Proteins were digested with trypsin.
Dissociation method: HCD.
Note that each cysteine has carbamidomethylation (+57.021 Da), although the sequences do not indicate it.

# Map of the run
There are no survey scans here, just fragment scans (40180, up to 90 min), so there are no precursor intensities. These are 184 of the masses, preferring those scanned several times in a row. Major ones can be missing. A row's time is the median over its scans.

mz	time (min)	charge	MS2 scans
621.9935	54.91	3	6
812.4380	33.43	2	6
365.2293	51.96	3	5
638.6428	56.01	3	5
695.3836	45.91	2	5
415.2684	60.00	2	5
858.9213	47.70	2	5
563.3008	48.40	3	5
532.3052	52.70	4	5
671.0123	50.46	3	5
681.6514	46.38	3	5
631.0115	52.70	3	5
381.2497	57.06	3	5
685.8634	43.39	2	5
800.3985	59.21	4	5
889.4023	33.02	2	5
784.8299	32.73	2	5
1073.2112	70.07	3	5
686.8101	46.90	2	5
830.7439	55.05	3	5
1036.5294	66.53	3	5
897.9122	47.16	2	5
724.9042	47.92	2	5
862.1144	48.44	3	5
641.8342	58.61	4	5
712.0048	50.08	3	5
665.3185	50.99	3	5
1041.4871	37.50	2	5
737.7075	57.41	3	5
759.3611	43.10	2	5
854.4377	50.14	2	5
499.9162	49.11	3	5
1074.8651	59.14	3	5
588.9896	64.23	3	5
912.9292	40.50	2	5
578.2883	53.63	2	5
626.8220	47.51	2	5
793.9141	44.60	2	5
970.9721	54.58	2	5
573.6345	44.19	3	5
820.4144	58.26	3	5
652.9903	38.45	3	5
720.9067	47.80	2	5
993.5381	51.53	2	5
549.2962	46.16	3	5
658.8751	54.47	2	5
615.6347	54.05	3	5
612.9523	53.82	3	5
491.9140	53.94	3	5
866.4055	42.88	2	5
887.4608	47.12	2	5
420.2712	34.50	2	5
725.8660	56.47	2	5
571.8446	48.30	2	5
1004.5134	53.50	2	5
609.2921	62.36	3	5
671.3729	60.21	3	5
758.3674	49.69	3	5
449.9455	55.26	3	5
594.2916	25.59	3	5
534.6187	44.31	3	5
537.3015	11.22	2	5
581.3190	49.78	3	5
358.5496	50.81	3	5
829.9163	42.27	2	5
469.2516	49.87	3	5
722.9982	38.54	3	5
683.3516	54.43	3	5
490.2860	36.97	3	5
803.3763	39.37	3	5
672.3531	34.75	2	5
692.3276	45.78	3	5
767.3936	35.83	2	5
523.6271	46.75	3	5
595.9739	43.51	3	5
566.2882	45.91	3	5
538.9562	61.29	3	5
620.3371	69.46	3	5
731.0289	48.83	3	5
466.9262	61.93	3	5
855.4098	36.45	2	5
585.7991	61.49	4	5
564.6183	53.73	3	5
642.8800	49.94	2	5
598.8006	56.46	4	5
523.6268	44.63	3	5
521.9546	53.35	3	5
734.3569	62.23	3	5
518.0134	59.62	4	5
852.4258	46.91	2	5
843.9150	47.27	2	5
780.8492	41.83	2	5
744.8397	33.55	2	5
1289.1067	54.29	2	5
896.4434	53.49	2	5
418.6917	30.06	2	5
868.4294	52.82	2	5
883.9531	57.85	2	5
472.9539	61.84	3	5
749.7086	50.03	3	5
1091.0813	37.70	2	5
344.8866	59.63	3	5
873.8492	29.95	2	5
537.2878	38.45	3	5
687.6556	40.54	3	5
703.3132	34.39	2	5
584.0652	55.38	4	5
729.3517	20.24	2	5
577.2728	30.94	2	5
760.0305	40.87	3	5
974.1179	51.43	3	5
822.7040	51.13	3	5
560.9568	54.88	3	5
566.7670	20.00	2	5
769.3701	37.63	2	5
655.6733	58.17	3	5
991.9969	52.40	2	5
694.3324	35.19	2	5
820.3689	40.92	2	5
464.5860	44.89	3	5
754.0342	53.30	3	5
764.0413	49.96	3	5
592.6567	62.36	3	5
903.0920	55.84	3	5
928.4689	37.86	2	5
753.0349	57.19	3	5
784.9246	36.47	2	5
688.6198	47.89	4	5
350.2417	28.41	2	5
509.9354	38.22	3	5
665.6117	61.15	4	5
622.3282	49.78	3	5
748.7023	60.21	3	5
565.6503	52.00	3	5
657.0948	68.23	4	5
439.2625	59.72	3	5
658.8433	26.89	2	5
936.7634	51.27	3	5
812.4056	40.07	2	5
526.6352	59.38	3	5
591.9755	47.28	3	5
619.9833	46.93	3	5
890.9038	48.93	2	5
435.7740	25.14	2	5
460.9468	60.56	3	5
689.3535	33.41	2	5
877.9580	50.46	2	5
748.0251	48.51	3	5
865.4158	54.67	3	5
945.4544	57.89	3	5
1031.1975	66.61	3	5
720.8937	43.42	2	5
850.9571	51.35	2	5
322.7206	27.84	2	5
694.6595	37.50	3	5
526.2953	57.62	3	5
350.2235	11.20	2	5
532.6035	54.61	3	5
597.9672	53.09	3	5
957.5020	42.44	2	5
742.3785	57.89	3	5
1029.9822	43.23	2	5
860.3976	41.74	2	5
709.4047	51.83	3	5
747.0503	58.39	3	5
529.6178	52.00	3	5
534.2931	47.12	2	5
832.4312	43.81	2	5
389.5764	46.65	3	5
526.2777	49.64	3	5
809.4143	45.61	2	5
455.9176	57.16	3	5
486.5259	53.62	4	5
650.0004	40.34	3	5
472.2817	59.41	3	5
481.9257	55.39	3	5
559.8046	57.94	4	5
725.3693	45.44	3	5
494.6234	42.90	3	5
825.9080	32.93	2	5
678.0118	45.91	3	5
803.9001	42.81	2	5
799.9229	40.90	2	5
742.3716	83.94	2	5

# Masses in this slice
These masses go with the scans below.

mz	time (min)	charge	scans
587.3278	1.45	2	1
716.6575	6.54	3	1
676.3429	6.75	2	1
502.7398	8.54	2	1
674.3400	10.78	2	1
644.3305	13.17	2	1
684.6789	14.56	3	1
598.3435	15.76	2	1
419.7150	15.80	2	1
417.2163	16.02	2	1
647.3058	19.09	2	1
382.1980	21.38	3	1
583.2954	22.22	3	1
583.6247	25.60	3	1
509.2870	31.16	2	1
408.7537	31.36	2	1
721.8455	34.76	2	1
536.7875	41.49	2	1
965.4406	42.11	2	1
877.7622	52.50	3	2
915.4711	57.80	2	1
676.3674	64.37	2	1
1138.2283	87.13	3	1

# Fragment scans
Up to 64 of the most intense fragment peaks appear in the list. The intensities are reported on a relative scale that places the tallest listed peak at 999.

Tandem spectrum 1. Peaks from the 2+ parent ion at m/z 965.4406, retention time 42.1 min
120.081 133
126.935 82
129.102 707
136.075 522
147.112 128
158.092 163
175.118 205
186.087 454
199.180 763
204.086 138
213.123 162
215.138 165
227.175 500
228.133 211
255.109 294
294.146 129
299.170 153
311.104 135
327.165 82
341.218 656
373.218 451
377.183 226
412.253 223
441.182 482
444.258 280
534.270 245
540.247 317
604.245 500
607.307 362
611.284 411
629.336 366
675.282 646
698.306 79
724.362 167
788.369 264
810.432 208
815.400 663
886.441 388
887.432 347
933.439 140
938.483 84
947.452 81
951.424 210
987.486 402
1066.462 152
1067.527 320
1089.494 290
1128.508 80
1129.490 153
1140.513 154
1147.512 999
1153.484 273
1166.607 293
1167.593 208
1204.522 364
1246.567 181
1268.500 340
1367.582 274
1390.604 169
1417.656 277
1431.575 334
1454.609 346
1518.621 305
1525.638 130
Peaks accounted for: 147.112 [y1]; 294.146 [y2]; 441.182 [y3]; 604.245 [y4]; 675.282 [y5]; 788.369 [y6]; 951.424 [y7]; 1066.462 [y8]; 1153.484 [y9]; 1268.500 [y10]; 1431.575 [y11]; 1518.621 [y12]; 227.175 [b2]; 341.218 [b3]; 412.253 [b4]; 129.102 [y1-H2O]; 377.183 [y3-CH4SO]; 540.247 [y4-CH4SO]; 611.284 [y5-CH4SO]; 887.432 [y7-CH4SO]; 1089.494 [y9-CH4SO]; 1204.522 [y10-CH4SO]; 1367.582 [y11-CH4SO]; 1454.609 [y12-CH4SO]; 1525.638 [y13-CH4SO]; 199.180 [a2]; 299.170 [internal INA]; 136.075 [immonium Y]
Assignment: LINASYDSDYLAYM[+15.9949]M[+15.9949]K
How sure: 0.90
Other contenders: none found

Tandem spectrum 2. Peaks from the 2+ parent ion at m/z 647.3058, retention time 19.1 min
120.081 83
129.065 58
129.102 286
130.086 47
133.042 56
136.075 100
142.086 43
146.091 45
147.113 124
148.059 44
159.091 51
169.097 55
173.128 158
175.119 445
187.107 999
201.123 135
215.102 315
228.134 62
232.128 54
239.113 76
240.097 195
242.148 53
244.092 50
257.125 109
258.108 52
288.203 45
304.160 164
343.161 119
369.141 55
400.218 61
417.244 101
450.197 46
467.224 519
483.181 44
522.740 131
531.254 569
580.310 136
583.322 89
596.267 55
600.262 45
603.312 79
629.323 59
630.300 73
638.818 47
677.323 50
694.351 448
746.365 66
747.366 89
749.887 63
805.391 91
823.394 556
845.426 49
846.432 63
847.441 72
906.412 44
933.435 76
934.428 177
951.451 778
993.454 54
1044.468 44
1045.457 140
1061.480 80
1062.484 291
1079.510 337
Peaks accounted for: 175.119 [y1]; 304.160 [y2]; 467.224 [y3]; 580.310 [y4]; 694.351 [y5]; 823.394 [y6]; 951.451 [y7]; 1079.510 [y8]; 215.102 [b2]; 343.161 [b3]; 600.262 [b5]; 450.197 [y3-NH3]; 677.323 [y5-NH3]; 805.391 [y6-H2O]; 933.435 [y7-H2O]; 934.428 [y7-NH3]; 1062.484 [y8-NH3]; 531.254 [y8-H2O²⁺]; 187.107 [a2]; 228.134 [internal VQ]; 240.097 [internal QE-H2O]; 244.092 [internal EN]; 257.125 [internal QQ]; 258.108 [internal QE]; 136.075 [immonium Y]
Assignment: DVQQENIYER
How sure: 0.99
Other contenders: none found

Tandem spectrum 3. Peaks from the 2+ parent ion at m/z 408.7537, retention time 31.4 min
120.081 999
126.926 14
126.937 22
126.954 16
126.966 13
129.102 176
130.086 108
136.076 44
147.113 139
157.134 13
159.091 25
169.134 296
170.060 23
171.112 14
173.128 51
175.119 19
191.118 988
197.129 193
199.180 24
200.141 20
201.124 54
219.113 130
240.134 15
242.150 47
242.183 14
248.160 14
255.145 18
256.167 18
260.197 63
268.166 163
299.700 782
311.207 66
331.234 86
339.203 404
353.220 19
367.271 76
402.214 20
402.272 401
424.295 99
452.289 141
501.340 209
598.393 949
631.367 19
Peaks accounted for: 147.113 [y1]; 260.197 [y2]; 331.234 [y3]; 402.272 [y4]; 501.340 [y5]; 598.393 [y6]; 299.700 [y6²⁺]; 219.113 [b2]; 129.102 [y1-H2O]; 130.086 [y1-NH3]; 191.118 [a2]; 169.134 [internal PV-CO]; 171.112 [internal VA]; 197.129 [internal PV]; 242.150 [internal VAA]; 256.167 [internal AAL]; 268.166 [internal PVA]; 339.203 [internal PVAA]; 452.289 [internal PVAAL]; 120.081 [immonium F]
Assignment: AFPVAALK
How sure: 0.99
Other contenders: none found

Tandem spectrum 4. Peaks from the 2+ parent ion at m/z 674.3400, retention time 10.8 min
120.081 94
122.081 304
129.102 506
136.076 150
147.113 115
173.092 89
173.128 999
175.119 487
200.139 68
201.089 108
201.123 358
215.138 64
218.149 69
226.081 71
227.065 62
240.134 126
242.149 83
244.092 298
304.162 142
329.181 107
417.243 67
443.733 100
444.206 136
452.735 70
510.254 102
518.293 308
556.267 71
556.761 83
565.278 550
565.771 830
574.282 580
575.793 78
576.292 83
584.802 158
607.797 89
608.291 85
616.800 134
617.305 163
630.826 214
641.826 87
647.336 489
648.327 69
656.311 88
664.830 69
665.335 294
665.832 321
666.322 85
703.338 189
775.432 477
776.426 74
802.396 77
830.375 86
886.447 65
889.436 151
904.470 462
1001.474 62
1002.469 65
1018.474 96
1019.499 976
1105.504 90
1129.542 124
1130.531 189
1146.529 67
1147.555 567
Peaks accounted for: 175.119 [y1]; 304.162 [y2]; 417.243 [y3]; 518.293 [y4]; 647.336 [y5]; 775.432 [y6]; 904.470 [y7]; 452.735 [y7²⁺]; 1019.499 [y8]; 510.254 [y8²⁺]; 1147.555 [y9]; 574.282 [y9²⁺]; 630.826 [y10²⁺]; 201.123 [b2]; 329.181 [b3]; 444.206 [b4]; 830.375 [b7]; 443.733 [y7-H2O²⁺]; 1001.474 [y8-H2O]; 1002.469 [y8-NH3]; 1129.542 [y9-H2O]; 1130.531 [y9-NH3]; 565.278 [y9-H2O²⁺]; 565.771 [y9-NH3²⁺]; 173.128 [a2]; 802.396 [a7]; 665.335 [parent-H2O²⁺]; 665.832 [parent-NH3²⁺]; 215.138 [internal TI]; 242.149 [internal LQ]; 244.092 [internal QD]
Assignment: SLQDEKETIER
How sure: 0.99
Other contenders: none found

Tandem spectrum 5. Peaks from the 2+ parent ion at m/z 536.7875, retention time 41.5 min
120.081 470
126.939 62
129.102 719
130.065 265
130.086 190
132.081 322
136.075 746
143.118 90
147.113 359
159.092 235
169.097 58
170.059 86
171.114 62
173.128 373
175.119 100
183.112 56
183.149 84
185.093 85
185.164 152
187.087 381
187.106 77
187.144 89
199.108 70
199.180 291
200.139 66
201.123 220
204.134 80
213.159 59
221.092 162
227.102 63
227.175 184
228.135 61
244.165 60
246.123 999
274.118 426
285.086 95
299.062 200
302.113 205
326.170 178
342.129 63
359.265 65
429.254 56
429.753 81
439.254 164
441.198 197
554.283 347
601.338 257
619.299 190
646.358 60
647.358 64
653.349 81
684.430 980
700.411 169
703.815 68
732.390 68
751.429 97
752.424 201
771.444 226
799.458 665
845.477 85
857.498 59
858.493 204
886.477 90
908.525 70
Peaks accounted for: 147.113 [y1]; 359.265 [y3]; 684.430 [y6]; 799.458 [y7]; 274.118 [b2]; 129.102 [y1-H2O]; 130.086 [y1-NH3]; 246.123 [a2]; 326.170 [internal VPE]; 439.254 [internal PEVL]; 441.198 [internal DVPE]; 159.092 [immonium W]
Assignment: WSDVPEVLK
How sure: 0.75
Other contenders: none found

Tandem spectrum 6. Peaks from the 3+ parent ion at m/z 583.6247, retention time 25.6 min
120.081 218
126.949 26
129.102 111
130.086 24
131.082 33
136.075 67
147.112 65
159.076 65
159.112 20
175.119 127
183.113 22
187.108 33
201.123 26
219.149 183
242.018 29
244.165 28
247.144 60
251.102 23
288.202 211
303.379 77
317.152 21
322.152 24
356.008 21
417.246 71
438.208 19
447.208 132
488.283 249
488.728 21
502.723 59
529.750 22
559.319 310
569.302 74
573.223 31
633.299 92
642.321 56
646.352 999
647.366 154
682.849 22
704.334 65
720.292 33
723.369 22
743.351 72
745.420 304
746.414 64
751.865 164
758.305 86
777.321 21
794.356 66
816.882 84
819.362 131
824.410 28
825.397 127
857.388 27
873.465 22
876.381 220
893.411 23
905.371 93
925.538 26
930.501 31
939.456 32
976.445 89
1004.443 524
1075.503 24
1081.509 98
Peaks accounted for: 175.119 [y1]; 288.202 [y2]; 417.246 [y3]; 488.283 [y4]; 559.319 [y5]; 646.352 [y6]; 745.420 [y7]; 930.501 [y9]; 751.865 [y14²⁺]; 825.397 [y15²⁺]; 247.144 [b2]; 704.334 [b6]; 819.362 [b7]; 876.381 [b8]; 1004.443 [b9]; 502.723 [b9²⁺]; 743.351 [y14-NH3²⁺]; 816.882 [y15-NH3²⁺]; 219.149 [a2]; 976.445 [a9]; 131.082 [internal SA-CO]; 159.076 [internal SA]; 159.112 [internal VS-CO]; 187.108 [internal VS]; 120.081 [immonium F]
Assignment: VFDREGN[+0.9840]GQVSAAELR
How sure: 0.99
Other contenders: none found

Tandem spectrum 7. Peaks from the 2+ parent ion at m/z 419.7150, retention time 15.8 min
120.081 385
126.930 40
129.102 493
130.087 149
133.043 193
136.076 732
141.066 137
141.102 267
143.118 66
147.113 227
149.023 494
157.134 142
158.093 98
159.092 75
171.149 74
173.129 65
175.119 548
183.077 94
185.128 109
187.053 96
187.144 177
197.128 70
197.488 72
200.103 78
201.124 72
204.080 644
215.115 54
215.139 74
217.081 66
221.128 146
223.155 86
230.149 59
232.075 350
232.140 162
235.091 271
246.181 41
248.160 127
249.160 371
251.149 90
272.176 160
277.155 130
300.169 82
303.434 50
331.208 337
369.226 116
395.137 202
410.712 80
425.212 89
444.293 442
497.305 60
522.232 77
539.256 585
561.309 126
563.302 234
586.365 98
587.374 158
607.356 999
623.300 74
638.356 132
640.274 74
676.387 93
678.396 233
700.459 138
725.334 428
Peaks accounted for: 175.119 [y1]; 232.140 [y2]; 331.208 [y3]; 444.293 [y4]; 607.356 [y5]; 678.396 [y6]; 232.075 [b2]; 395.137 [b3]; 158.093 [y1-NH3]; 215.115 [y2-NH3]; 133.043 [a1]; 204.080 [a2]; 410.712 [parent-H2O²⁺]; 136.076 [immonium Y]
Assignment: CAYIVGR
How sure: 0.99
Other contenders: none found

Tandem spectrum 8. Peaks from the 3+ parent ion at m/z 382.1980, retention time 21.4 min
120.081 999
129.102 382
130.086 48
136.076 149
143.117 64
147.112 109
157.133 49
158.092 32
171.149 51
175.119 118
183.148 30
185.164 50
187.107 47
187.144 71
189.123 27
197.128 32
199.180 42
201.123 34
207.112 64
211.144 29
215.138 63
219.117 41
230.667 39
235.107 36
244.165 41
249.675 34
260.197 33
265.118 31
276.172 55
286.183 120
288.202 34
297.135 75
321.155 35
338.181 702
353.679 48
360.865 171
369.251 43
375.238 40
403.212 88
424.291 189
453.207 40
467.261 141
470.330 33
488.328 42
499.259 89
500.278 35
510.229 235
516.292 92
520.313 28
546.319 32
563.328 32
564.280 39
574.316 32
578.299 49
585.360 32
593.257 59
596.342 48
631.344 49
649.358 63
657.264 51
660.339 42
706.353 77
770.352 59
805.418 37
Peaks accounted for: 175.119 [y1]; 338.181 [y2]; 453.207 [y3]; 510.229 [y4]; 657.264 [y5]; 770.352 [y6]; 499.259 [y8²⁺]; 276.172 [b2]; 375.238 [b3]; 158.092 [y1-NH3]; 321.155 [y2-NH3]; 706.353 [y6-CH4SO]; 805.418 [y7-CH4SO]; 467.261 [y8-CH4SO²⁺]; 360.865 [parent-CH4SO³⁺]; 120.081 [immonium F]; 136.076 [immonium Y]
Assignment: FKVLM[+15.9949]GDYR
How sure: 0.99
Other contenders: none found

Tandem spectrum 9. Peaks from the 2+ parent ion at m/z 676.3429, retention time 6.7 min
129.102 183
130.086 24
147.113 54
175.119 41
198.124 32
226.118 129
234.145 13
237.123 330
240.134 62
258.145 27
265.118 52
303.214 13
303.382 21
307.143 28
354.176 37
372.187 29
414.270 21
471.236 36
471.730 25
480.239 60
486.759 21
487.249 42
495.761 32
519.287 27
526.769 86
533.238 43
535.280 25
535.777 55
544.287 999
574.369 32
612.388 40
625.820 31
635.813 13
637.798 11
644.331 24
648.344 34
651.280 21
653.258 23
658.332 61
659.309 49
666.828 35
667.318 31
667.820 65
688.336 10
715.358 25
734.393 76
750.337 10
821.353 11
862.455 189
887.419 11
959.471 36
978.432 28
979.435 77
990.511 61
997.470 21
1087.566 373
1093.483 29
Peaks accounted for: 147.113 [y1]; 303.214 [y2]; 574.369 [y5]; 734.393 [y6]; 862.455 [y7]; 990.511 [y8]; 495.761 [y8²⁺]; 1087.566 [y9]; 544.287 [y9²⁺]; 625.820 [y10²⁺]; 265.118 [b2]; 129.102 [y1-H2O]; 130.086 [y1-NH3]; 486.759 [y8-H2O²⁺]; 487.249 [y8-NH3²⁺]; 535.280 [y9-H2O²⁺]; 535.777 [y9-NH3²⁺]; 237.123 [a2]; 198.124 [internal PQ-CO]; 226.118 [internal PQ]; 354.176 [internal PQQ]
Assignment: TYPQQCSALRK
How sure: 0.99
Other contenders: none found

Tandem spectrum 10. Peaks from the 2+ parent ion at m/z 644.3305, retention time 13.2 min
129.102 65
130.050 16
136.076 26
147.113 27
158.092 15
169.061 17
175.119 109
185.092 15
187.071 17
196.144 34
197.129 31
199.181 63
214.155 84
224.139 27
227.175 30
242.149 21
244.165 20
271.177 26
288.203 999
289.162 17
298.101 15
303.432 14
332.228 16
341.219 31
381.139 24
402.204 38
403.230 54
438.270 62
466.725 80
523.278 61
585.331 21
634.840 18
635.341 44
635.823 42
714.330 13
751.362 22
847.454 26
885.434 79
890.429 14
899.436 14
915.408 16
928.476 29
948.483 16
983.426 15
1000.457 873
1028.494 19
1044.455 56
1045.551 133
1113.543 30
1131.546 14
Peaks accounted for: 175.119 [y1]; 288.203 [y2]; 403.230 [y3]; 402.204 [y6²⁺]; 466.725 [y7²⁺]; 227.175 [b2]; 885.434 [b7]; 1000.457 [b8]; 1113.543 [b9]; 158.092 [y1-NH3]; 271.177 [y2-NH3]; 1044.455 [y8-NH3]; 983.426 [b8-NH3]; 199.181 [a2]; 635.823 [parent-NH3²⁺]
Assignment: IIEEREDDLR
How sure: 0.99
Other contenders: none found

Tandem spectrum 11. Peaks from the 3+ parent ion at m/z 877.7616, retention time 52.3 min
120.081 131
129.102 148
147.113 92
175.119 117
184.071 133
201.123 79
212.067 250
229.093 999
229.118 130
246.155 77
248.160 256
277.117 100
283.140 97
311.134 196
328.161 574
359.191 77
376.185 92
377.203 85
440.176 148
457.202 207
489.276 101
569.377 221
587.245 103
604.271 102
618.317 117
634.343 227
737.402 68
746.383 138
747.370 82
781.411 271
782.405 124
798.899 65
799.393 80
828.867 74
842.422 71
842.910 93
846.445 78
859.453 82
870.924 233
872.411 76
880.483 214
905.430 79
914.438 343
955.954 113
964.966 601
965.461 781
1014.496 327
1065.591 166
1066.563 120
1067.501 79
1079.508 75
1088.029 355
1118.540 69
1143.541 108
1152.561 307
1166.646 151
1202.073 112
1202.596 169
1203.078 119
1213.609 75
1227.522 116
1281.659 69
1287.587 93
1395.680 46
Peaks accounted for: 147.113 [y1]; 248.160 [y2]; 377.203 [y3]; 634.343 [y6]; 781.411 [y7]; 880.483 [y8]; 1065.591 [y10]; 1166.646 [y11]; 1281.659 [y12]; 798.899 [y15²⁺]; 842.422 [y16²⁺]; 870.924 [y17²⁺]; 914.438 [y18²⁺]; 964.966 [y19²⁺]; 1014.496 [y20²⁺]; 1088.029 [y21²⁺]; 1152.561 [y22²⁺]; 1202.073 [y23²⁺]; 229.093 [b2]; 328.161 [b3]; 457.202 [b4]; 604.271 [b5]; 129.102 [y1-H2O]; 359.191 [y3-H2O]; 746.383 [y14-H2O²⁺]; 905.430 [y18-H2O²⁺]; 955.954 [y19-H2O²⁺]; 1079.508 [y21-NH3²⁺]; 1143.541 [y22-H2O²⁺]; 212.067 [b2-NH3]; 311.134 [b3-NH3]; 440.176 [b4-NH3]; 587.245 [b5-NH3]; 201.123 [internal VT]; 229.118 [internal VE]; 277.117 [internal EF]; 376.185 [internal VEF]; 120.081 [immonium F]; 965.461 [y19²⁺ iso1]
Assignment: NNVEFVTSGSSNNDTGKVFGSLETK
How sure: 0.90
Other contenders: none found

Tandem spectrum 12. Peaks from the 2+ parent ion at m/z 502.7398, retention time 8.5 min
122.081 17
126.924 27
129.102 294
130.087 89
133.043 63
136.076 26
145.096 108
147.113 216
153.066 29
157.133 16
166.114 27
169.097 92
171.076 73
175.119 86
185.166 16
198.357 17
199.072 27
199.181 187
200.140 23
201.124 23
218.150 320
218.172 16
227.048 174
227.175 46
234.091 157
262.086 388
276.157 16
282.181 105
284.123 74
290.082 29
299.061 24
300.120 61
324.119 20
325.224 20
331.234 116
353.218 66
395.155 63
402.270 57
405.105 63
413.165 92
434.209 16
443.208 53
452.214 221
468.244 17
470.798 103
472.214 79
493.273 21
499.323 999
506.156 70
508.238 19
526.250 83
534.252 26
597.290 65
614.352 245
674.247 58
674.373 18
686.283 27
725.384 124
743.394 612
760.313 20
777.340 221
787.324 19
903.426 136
Peaks accounted for: 147.113 [y1]; 218.150 [y2]; 331.234 [y3]; 402.270 [y4]; 499.323 [y5]; 614.352 [y6]; 743.394 [y7]; 903.426 [y8]; 452.214 [y8²⁺]; 262.086 [b2]; 506.156 [b4]; 674.247 [b6]; 787.324 [b7]; 129.102 [y1-H2O]; 130.087 [y1-NH3]; 200.140 [y2-H2O]; 201.124 [y2-NH3]; 725.384 [y7-H2O]; 443.208 [y8-H2O²⁺]; 234.091 [a2]; 169.097 [internal PA]; 282.181 [internal PAI]; 284.123 [internal DPA]; 290.082 [internal CE]; 353.218 [internal PAIA]; 405.105 [internal CED]; 413.165 [internal EDPA]; 133.043 [immonium C(cam)]
Assignment: TCEDPAIAK
How sure: 0.99
Other contenders: none found

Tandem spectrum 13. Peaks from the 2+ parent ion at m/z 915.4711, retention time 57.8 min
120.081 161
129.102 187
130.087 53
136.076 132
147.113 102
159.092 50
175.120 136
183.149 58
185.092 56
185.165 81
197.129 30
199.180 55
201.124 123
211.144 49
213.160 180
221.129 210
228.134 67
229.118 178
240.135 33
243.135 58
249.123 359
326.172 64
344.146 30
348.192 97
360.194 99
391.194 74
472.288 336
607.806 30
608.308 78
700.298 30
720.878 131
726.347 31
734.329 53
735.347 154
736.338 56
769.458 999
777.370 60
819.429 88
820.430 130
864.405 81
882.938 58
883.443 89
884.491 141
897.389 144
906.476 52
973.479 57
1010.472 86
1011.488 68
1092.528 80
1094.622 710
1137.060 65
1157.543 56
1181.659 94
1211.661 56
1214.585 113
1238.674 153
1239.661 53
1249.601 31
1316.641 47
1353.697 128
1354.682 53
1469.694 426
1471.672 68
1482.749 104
Peaks accounted for: 175.120 [y1]; 472.288 [y4]; 769.458 [y7]; 884.491 [y8]; 1094.622 [y10]; 1181.659 [y11]; 1238.674 [y12]; 1353.697 [y13]; 1482.749 [y14]; 249.123 [b2]; 348.192 [b3]; 221.129 [a2]; 183.149 [internal PI-CO]; 185.092 [internal SP]; 201.124 [internal SL]; 211.144 [internal PI]; 229.118 [internal VE]; 326.172 [internal PID]; 344.146 [internal VED]; 120.081 [immonium F]
Assignment: TFVEDGSPIDPSLP[+15.9949]LAR
How sure: 0.70
Other contenders: none found

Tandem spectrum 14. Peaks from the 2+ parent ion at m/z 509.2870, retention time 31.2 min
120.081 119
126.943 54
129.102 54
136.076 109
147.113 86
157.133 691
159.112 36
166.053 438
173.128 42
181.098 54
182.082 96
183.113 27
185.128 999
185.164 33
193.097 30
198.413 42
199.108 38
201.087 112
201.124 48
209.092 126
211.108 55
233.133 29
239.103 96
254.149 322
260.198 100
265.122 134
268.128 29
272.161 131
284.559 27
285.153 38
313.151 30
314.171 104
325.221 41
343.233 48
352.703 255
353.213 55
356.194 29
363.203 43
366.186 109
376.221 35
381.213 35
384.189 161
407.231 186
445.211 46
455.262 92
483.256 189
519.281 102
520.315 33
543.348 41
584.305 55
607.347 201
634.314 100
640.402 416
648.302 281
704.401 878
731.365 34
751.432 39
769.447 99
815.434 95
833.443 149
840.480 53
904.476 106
Peaks accounted for: 147.113 [y1]; 260.198 [y2]; 407.231 [y3]; 520.315 [y4]; 607.347 [y5]; 704.401 [y6]; 352.703 [y6²⁺]; 833.443 [y7]; 904.476 [y8]; 185.128 [b2]; 314.171 [b3]; 129.102 [y1-H2O]; 343.233 [y3-CH4SO]; 543.348 [y5-CH4SO]; 640.402 [y6-CH4SO]; 769.447 [y7-CH4SO]; 815.434 [y7-H2O]; 840.480 [y8-CH4SO]; 157.133 [a2]; 173.128 [internal SL-CO]; 183.113 [internal SL-H2O]; 201.087 [internal AE]; 201.124 [internal SL]; 445.211 [internal PSLM[+15.9949]]
Assignment: LAEPSLM[+15.9949]LK
How sure: 0.99
Other contenders: none found

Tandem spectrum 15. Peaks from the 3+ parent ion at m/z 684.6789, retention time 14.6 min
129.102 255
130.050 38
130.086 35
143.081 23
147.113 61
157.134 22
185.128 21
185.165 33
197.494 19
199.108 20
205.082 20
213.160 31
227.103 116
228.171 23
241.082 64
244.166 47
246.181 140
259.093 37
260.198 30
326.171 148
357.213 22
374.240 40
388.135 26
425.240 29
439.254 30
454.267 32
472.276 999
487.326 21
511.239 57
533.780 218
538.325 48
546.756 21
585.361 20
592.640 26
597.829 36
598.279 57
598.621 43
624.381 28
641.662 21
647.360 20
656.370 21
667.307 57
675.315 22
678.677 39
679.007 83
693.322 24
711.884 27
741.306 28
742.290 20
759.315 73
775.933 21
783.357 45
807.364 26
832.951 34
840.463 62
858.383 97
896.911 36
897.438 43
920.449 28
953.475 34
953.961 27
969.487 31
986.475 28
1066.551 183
Peaks accounted for: 147.113 [y1]; 260.198 [y2]; 374.240 [y3]; 487.326 [y4]; 244.166 [y4²⁺]; 624.381 [y5]; 840.463 [y7]; 1066.551 [y9]; 533.780 [y9²⁺]; 597.829 [y10²⁺]; 647.360 [y11²⁺]; 711.884 [y12²⁺]; 775.933 [y13²⁺]; 832.951 [y14²⁺]; 641.662 [y16³⁺]; 130.050 [b1]; 259.093 [b2]; 388.135 [b3]; 759.315 [b6]; 858.383 [b7]; 986.475 [b8]; 783.357 [b13²⁺]; 129.102 [y1-H2O]; 130.086 [y1-NH3]; 357.213 [y3-NH3]; 241.082 [b2-H2O]; 741.306 [b6-H2O]; 742.290 [b6-NH3]; 598.279 [b10-NH3²⁺]; 678.677 [parent-H2O³⁺]; 679.007 [parent-NH3³⁺]; 454.267 [internal EVKP]; 693.322 [internal PESEHI]
Assignment: [+42.0106]-SEENKEVKPESEHINLK
How sure: 0.99
Other contenders: none found

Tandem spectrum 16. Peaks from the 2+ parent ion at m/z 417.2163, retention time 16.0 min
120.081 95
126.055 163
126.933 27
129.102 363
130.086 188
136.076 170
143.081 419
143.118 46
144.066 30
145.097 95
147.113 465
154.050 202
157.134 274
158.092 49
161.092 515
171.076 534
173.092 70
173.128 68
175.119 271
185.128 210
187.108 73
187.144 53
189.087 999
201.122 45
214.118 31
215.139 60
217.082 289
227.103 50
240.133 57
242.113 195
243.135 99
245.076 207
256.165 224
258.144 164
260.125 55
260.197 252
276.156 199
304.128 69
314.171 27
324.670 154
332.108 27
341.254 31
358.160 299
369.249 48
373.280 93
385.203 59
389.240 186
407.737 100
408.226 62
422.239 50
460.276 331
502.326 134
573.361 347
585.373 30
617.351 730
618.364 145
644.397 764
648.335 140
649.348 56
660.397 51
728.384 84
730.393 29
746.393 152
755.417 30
Peaks accounted for: 147.113 [y1]; 260.197 [y2]; 373.280 [y3]; 502.326 [y4]; 617.351 [y5]; 746.393 [y6]; 217.082 [b2]; 332.108 [b3]; 129.102 [y1-H2O]; 130.086 [y1-NH3]; 728.384 [y6-H2O]; 189.087 [a2]; 358.160 [internal DEL]
Assignment: SEDELLK
How sure: 0.98
Other contenders: none found
Probably co-isolated: STALALEK (2+), giving 260.125 [b3]; 276.156 [y2]; 389.240 [y3]; 460.276 [y4]; 573.361 [y5]; 644.397 [y6]

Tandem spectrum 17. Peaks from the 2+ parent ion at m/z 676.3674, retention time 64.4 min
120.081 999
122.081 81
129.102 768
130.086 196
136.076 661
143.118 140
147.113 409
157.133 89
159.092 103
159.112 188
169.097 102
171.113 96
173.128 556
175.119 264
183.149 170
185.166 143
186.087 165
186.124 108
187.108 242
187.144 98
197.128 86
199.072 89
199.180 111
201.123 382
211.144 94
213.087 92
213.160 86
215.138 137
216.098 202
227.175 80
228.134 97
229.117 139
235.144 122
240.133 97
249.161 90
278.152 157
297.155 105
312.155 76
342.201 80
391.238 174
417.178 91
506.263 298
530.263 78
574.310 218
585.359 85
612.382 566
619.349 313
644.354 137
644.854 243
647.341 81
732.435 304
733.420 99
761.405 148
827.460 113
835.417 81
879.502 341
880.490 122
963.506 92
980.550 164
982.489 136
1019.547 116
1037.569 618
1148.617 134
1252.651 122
Peaks accounted for: 147.113 [y1]; 278.152 [y2]; 391.238 [y3]; 506.263 [y4]; 619.349 [y5]; 732.435 [y6]; 879.502 [y7]; 980.550 [y8]; 1037.569 [y9]; 1252.651 [y11]; 187.108 [b2]; 129.102 [y1-H2O]; 130.086 [y1-NH3]; 574.310 [y10-H2O²⁺]; 169.097 [b2-H2O]; 297.155 [b3-H2O]; 159.112 [a2]; 186.087 [internal QG]; 199.180 [internal LI-CO]; 201.123 [internal ID-CO]; 216.098 [internal SQ]; 227.175 [internal LI]; 229.117 [internal ID]; 342.201 [internal LID]; 120.081 [immonium F]
Assignment: VSQGTFLIDIMK
How sure: 0.99
Other contenders: none found

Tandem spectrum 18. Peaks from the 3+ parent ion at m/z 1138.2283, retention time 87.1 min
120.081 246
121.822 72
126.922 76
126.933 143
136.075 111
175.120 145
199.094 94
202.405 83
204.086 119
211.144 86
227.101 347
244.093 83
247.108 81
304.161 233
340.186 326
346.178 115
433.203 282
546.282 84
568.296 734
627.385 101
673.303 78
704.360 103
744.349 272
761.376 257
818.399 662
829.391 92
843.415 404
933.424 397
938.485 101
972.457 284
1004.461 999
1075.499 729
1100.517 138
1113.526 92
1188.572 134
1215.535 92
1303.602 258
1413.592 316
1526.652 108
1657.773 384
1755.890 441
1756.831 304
Peaks accounted for: none made
Assignment: unidentified

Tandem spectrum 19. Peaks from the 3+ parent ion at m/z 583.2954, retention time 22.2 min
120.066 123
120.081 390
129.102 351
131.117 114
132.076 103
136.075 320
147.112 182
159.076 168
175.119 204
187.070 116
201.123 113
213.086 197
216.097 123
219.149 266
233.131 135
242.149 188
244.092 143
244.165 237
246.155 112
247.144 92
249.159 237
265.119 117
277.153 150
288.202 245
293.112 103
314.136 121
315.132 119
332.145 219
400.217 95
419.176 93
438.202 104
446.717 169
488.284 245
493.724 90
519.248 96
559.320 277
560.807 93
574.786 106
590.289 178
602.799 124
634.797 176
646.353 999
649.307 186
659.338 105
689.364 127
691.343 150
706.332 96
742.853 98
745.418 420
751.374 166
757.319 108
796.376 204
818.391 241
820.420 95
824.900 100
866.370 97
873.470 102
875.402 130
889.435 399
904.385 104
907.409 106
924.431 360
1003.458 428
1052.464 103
Compared with scan 6, the neutral mass is about 0.99 Da lighter. The peaks in common include that scan's b2, y1, y2, y4, y5, y6 and y7. Moved by the same mass, divided by the ion's charge: that scan's b7 to 818.391, b8 to 875.402, b9 to 1003.458, y14²⁺ to 751.374, y15²⁺ to 824.900.
Peaks accounted for: 175.119 [y1]; 288.202 [y2]; 488.284 [y4]; 559.320 [y5]; 646.353 [y6]; 745.418 [y7]; 873.470 [y8]; 751.374 [y14²⁺]; 824.900 [y15²⁺]; 247.144 [b2]; 818.391 [b7]; 875.402 [b8]; 438.202 [b8²⁺]; 1003.458 [b9]; 400.217 [y3-NH3]; 742.853 [y14-NH3²⁺]; 493.724 [b9-NH3²⁺]; 219.149 [a2]; 120.081 [immonium F]
Assignment: VFDREGNGQVSAAELR
How sure: 0.99
Other contenders: none found

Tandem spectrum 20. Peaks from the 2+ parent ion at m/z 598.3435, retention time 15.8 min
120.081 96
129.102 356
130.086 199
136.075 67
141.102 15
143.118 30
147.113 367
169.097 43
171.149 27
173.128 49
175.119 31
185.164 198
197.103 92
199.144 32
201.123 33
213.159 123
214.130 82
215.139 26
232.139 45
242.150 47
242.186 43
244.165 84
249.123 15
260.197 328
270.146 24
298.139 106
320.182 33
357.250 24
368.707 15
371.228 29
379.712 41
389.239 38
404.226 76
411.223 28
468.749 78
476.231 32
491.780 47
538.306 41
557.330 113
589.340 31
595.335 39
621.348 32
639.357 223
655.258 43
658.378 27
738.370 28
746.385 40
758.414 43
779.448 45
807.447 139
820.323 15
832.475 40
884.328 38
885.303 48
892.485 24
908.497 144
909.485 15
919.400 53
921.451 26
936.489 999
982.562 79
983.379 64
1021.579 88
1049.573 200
Peaks accounted for: 147.113 [y1]; 260.197 [y2]; 389.239 [y3]; 557.330 [y5]; 658.378 [y6]; 982.562 [y9]; 491.780 [y9²⁺]; 214.130 [b2]; 538.306 [b5]; 639.357 [b6]; 320.182 [b6²⁺]; 368.707 [b7²⁺]; 807.447 [b8]; 404.226 [b8²⁺]; 936.489 [b9]; 468.749 [b9²⁺]; 1049.573 [b10]; 129.102 [y1-H2O]; 130.086 [y1-NH3]; 242.186 [y2-H2O]; 371.228 [y3-H2O]; 197.103 [b2-NH3]; 621.348 [b6-H2O]; 779.448 [a8]; 908.497 [a9]; 1021.579 [a10]; 589.340 [parent-H2O²⁺]; 141.102 [internal PA-CO]; 169.097 [internal PA]; 215.139 [internal LT]; 270.146 [internal TPA]; 298.139 [internal PAE]; 411.223 [internal PAEI]
Assignment: GRPNLTPAEIK
How sure: 0.99
Other contenders: none found

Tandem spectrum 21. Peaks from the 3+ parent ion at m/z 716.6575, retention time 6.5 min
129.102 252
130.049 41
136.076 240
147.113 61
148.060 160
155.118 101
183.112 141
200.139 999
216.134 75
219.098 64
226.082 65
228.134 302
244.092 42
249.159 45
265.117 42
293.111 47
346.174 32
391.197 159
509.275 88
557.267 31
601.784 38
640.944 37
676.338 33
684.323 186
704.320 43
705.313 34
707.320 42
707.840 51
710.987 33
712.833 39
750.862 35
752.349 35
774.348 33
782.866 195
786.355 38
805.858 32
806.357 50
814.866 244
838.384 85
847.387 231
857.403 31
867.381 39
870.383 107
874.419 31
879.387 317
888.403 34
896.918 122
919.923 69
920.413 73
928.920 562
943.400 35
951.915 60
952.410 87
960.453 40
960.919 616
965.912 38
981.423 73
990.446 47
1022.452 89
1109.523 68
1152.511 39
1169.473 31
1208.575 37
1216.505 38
Peaks accounted for: 147.113 [y1]; 509.275 [y4]; 867.381 [y7]; 981.423 [y8]; 1109.523 [y9]; 712.833 [y12²⁺]; 786.355 [y13²⁺]; 814.866 [y14²⁺]; 879.387 [y15²⁺]; 960.919 [y16²⁺]; 640.944 [y16³⁺]; 228.134 [b2]; 391.197 [b3]; 129.102 [y1-H2O]; 704.320 [y12-NH3²⁺]; 782.866 [y14-CH4SO²⁺]; 805.858 [y14-H2O²⁺]; 806.357 [y14-NH3²⁺]; 847.387 [y15-CH4SO²⁺]; 870.383 [y15-H2O²⁺]; 928.920 [y16-CH4SO²⁺]; 951.915 [y16-H2O²⁺]; 952.410 [y16-NH3²⁺]; 200.139 [a2]; 710.987 [parent-NH3³⁺]; 244.092 [internal DQ]; 265.117 [internal YE-CO]; 293.111 [internal YE]; 136.076 [immonium Y]
Assignment: NLYEGM[+15.9949]SEVKNDQDSM[+15.9949]KK
How sure: 0.99
Other contenders: none found

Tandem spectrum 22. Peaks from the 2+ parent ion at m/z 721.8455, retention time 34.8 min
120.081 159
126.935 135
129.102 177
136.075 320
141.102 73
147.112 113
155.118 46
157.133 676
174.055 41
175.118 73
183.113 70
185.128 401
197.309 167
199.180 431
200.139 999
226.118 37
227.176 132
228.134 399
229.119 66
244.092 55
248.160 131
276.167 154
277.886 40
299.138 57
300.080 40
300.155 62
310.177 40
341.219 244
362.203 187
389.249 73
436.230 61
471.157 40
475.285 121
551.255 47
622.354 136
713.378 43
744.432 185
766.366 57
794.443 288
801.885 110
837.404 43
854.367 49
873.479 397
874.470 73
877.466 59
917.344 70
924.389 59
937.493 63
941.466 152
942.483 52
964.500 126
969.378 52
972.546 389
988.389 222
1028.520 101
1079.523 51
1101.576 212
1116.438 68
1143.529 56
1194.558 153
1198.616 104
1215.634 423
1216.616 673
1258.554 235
Peaks accounted for: 147.112 [y1]; 248.160 [y2]; 362.203 [y3]; 475.285 [y4]; 622.354 [y5]; 794.443 [y7]; 941.466 [y8]; 1028.520 [y9]; 1143.529 [y10]; 1258.554 [y11]; 185.128 [b2]; 300.155 [b3]; 129.102 [y1-H2O]; 1194.558 [y11-CH4SO]; 157.133 [a2]; 120.081 [immonium F]
Assignment: ALDDSM[+15.9949]ATFLNTK
How sure: 0.99
Other contenders: none found
Probably co-isolated: NINEVENQILTR (2+), giving 175.118 [y1]; 228.134 [b2]; 276.167 [y2]; 389.249 [y3]; 744.432 [y6]; 873.479 [y7]; 972.546 [y8]; 1215.634 [y10]

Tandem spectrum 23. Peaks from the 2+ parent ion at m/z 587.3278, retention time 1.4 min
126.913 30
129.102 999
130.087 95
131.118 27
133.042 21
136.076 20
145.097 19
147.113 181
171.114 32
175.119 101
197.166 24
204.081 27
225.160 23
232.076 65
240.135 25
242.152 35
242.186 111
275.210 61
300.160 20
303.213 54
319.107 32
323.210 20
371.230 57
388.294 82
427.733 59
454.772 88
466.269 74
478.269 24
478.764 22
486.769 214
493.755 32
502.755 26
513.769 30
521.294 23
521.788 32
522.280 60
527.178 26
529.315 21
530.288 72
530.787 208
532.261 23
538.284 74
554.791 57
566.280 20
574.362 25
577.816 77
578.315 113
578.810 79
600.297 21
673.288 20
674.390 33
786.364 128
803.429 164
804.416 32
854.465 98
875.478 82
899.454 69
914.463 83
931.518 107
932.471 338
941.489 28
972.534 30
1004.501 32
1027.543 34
Peaks accounted for: 147.113 [y1]; 275.210 [y2]; 388.294 [y3]; 574.362 [y5]; 803.429 [y7]; 932.471 [y8]; 530.787 [y9²⁺]; 242.186 [b2]; 371.230 [b3]; 600.297 [b5]; 786.364 [b7]; 899.454 [b8]; 1027.543 [b9]; 129.102 [y1-H2O]; 130.087 [y1-NH3]; 914.463 [y8-H2O]; 521.788 [y9-H2O²⁺]; 522.280 [y9-NH3²⁺]; 225.160 [b2-NH3]; 578.315 [parent-H2O²⁺]; 578.810 [parent-NH3²⁺]
Assignment: LKENDADIKK
How sure: 0.99
Other contenders: none found

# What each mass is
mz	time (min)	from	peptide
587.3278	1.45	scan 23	LKENDADIKK
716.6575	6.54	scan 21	NLYEGM[+15.9949]SEVKNDQDSM[+15.9949]KK
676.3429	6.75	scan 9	TYPQQCSALRK
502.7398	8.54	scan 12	TCEDPAIAK
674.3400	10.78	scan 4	SLQDEKETIER
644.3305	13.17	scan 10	IIEEREDDLR
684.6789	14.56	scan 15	[+42.0106]-SEENKEVKPESEHINLK
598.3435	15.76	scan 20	GRPNLTPAEIK
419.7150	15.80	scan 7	CAYIVGR
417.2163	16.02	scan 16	SEDELLK
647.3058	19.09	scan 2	DVQQENIYER
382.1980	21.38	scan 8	FKVLM[+15.9949]GDYR
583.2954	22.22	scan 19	VFDREGNGQVSAAELR
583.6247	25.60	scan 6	VFDREGN[+0.9840]GQVSAAELR
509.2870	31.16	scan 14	LAEPSLM[+15.9949]LK
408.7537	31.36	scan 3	AFPVAALK
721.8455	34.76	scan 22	ALDDSM[+15.9949]ATFLNTK
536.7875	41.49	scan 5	WSDVPEVLK (uncertain)
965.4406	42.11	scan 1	LINASYDSDYLAYM[+15.9949]M[+15.9949]K
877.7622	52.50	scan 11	NNVEFVTSGSSNNDTGKVFGSLETK
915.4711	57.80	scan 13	TFVEDGSPIDPSLP[+15.9949]LAR (uncertain)
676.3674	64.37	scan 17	VSQGTFLIDIMK
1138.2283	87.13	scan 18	unlabelled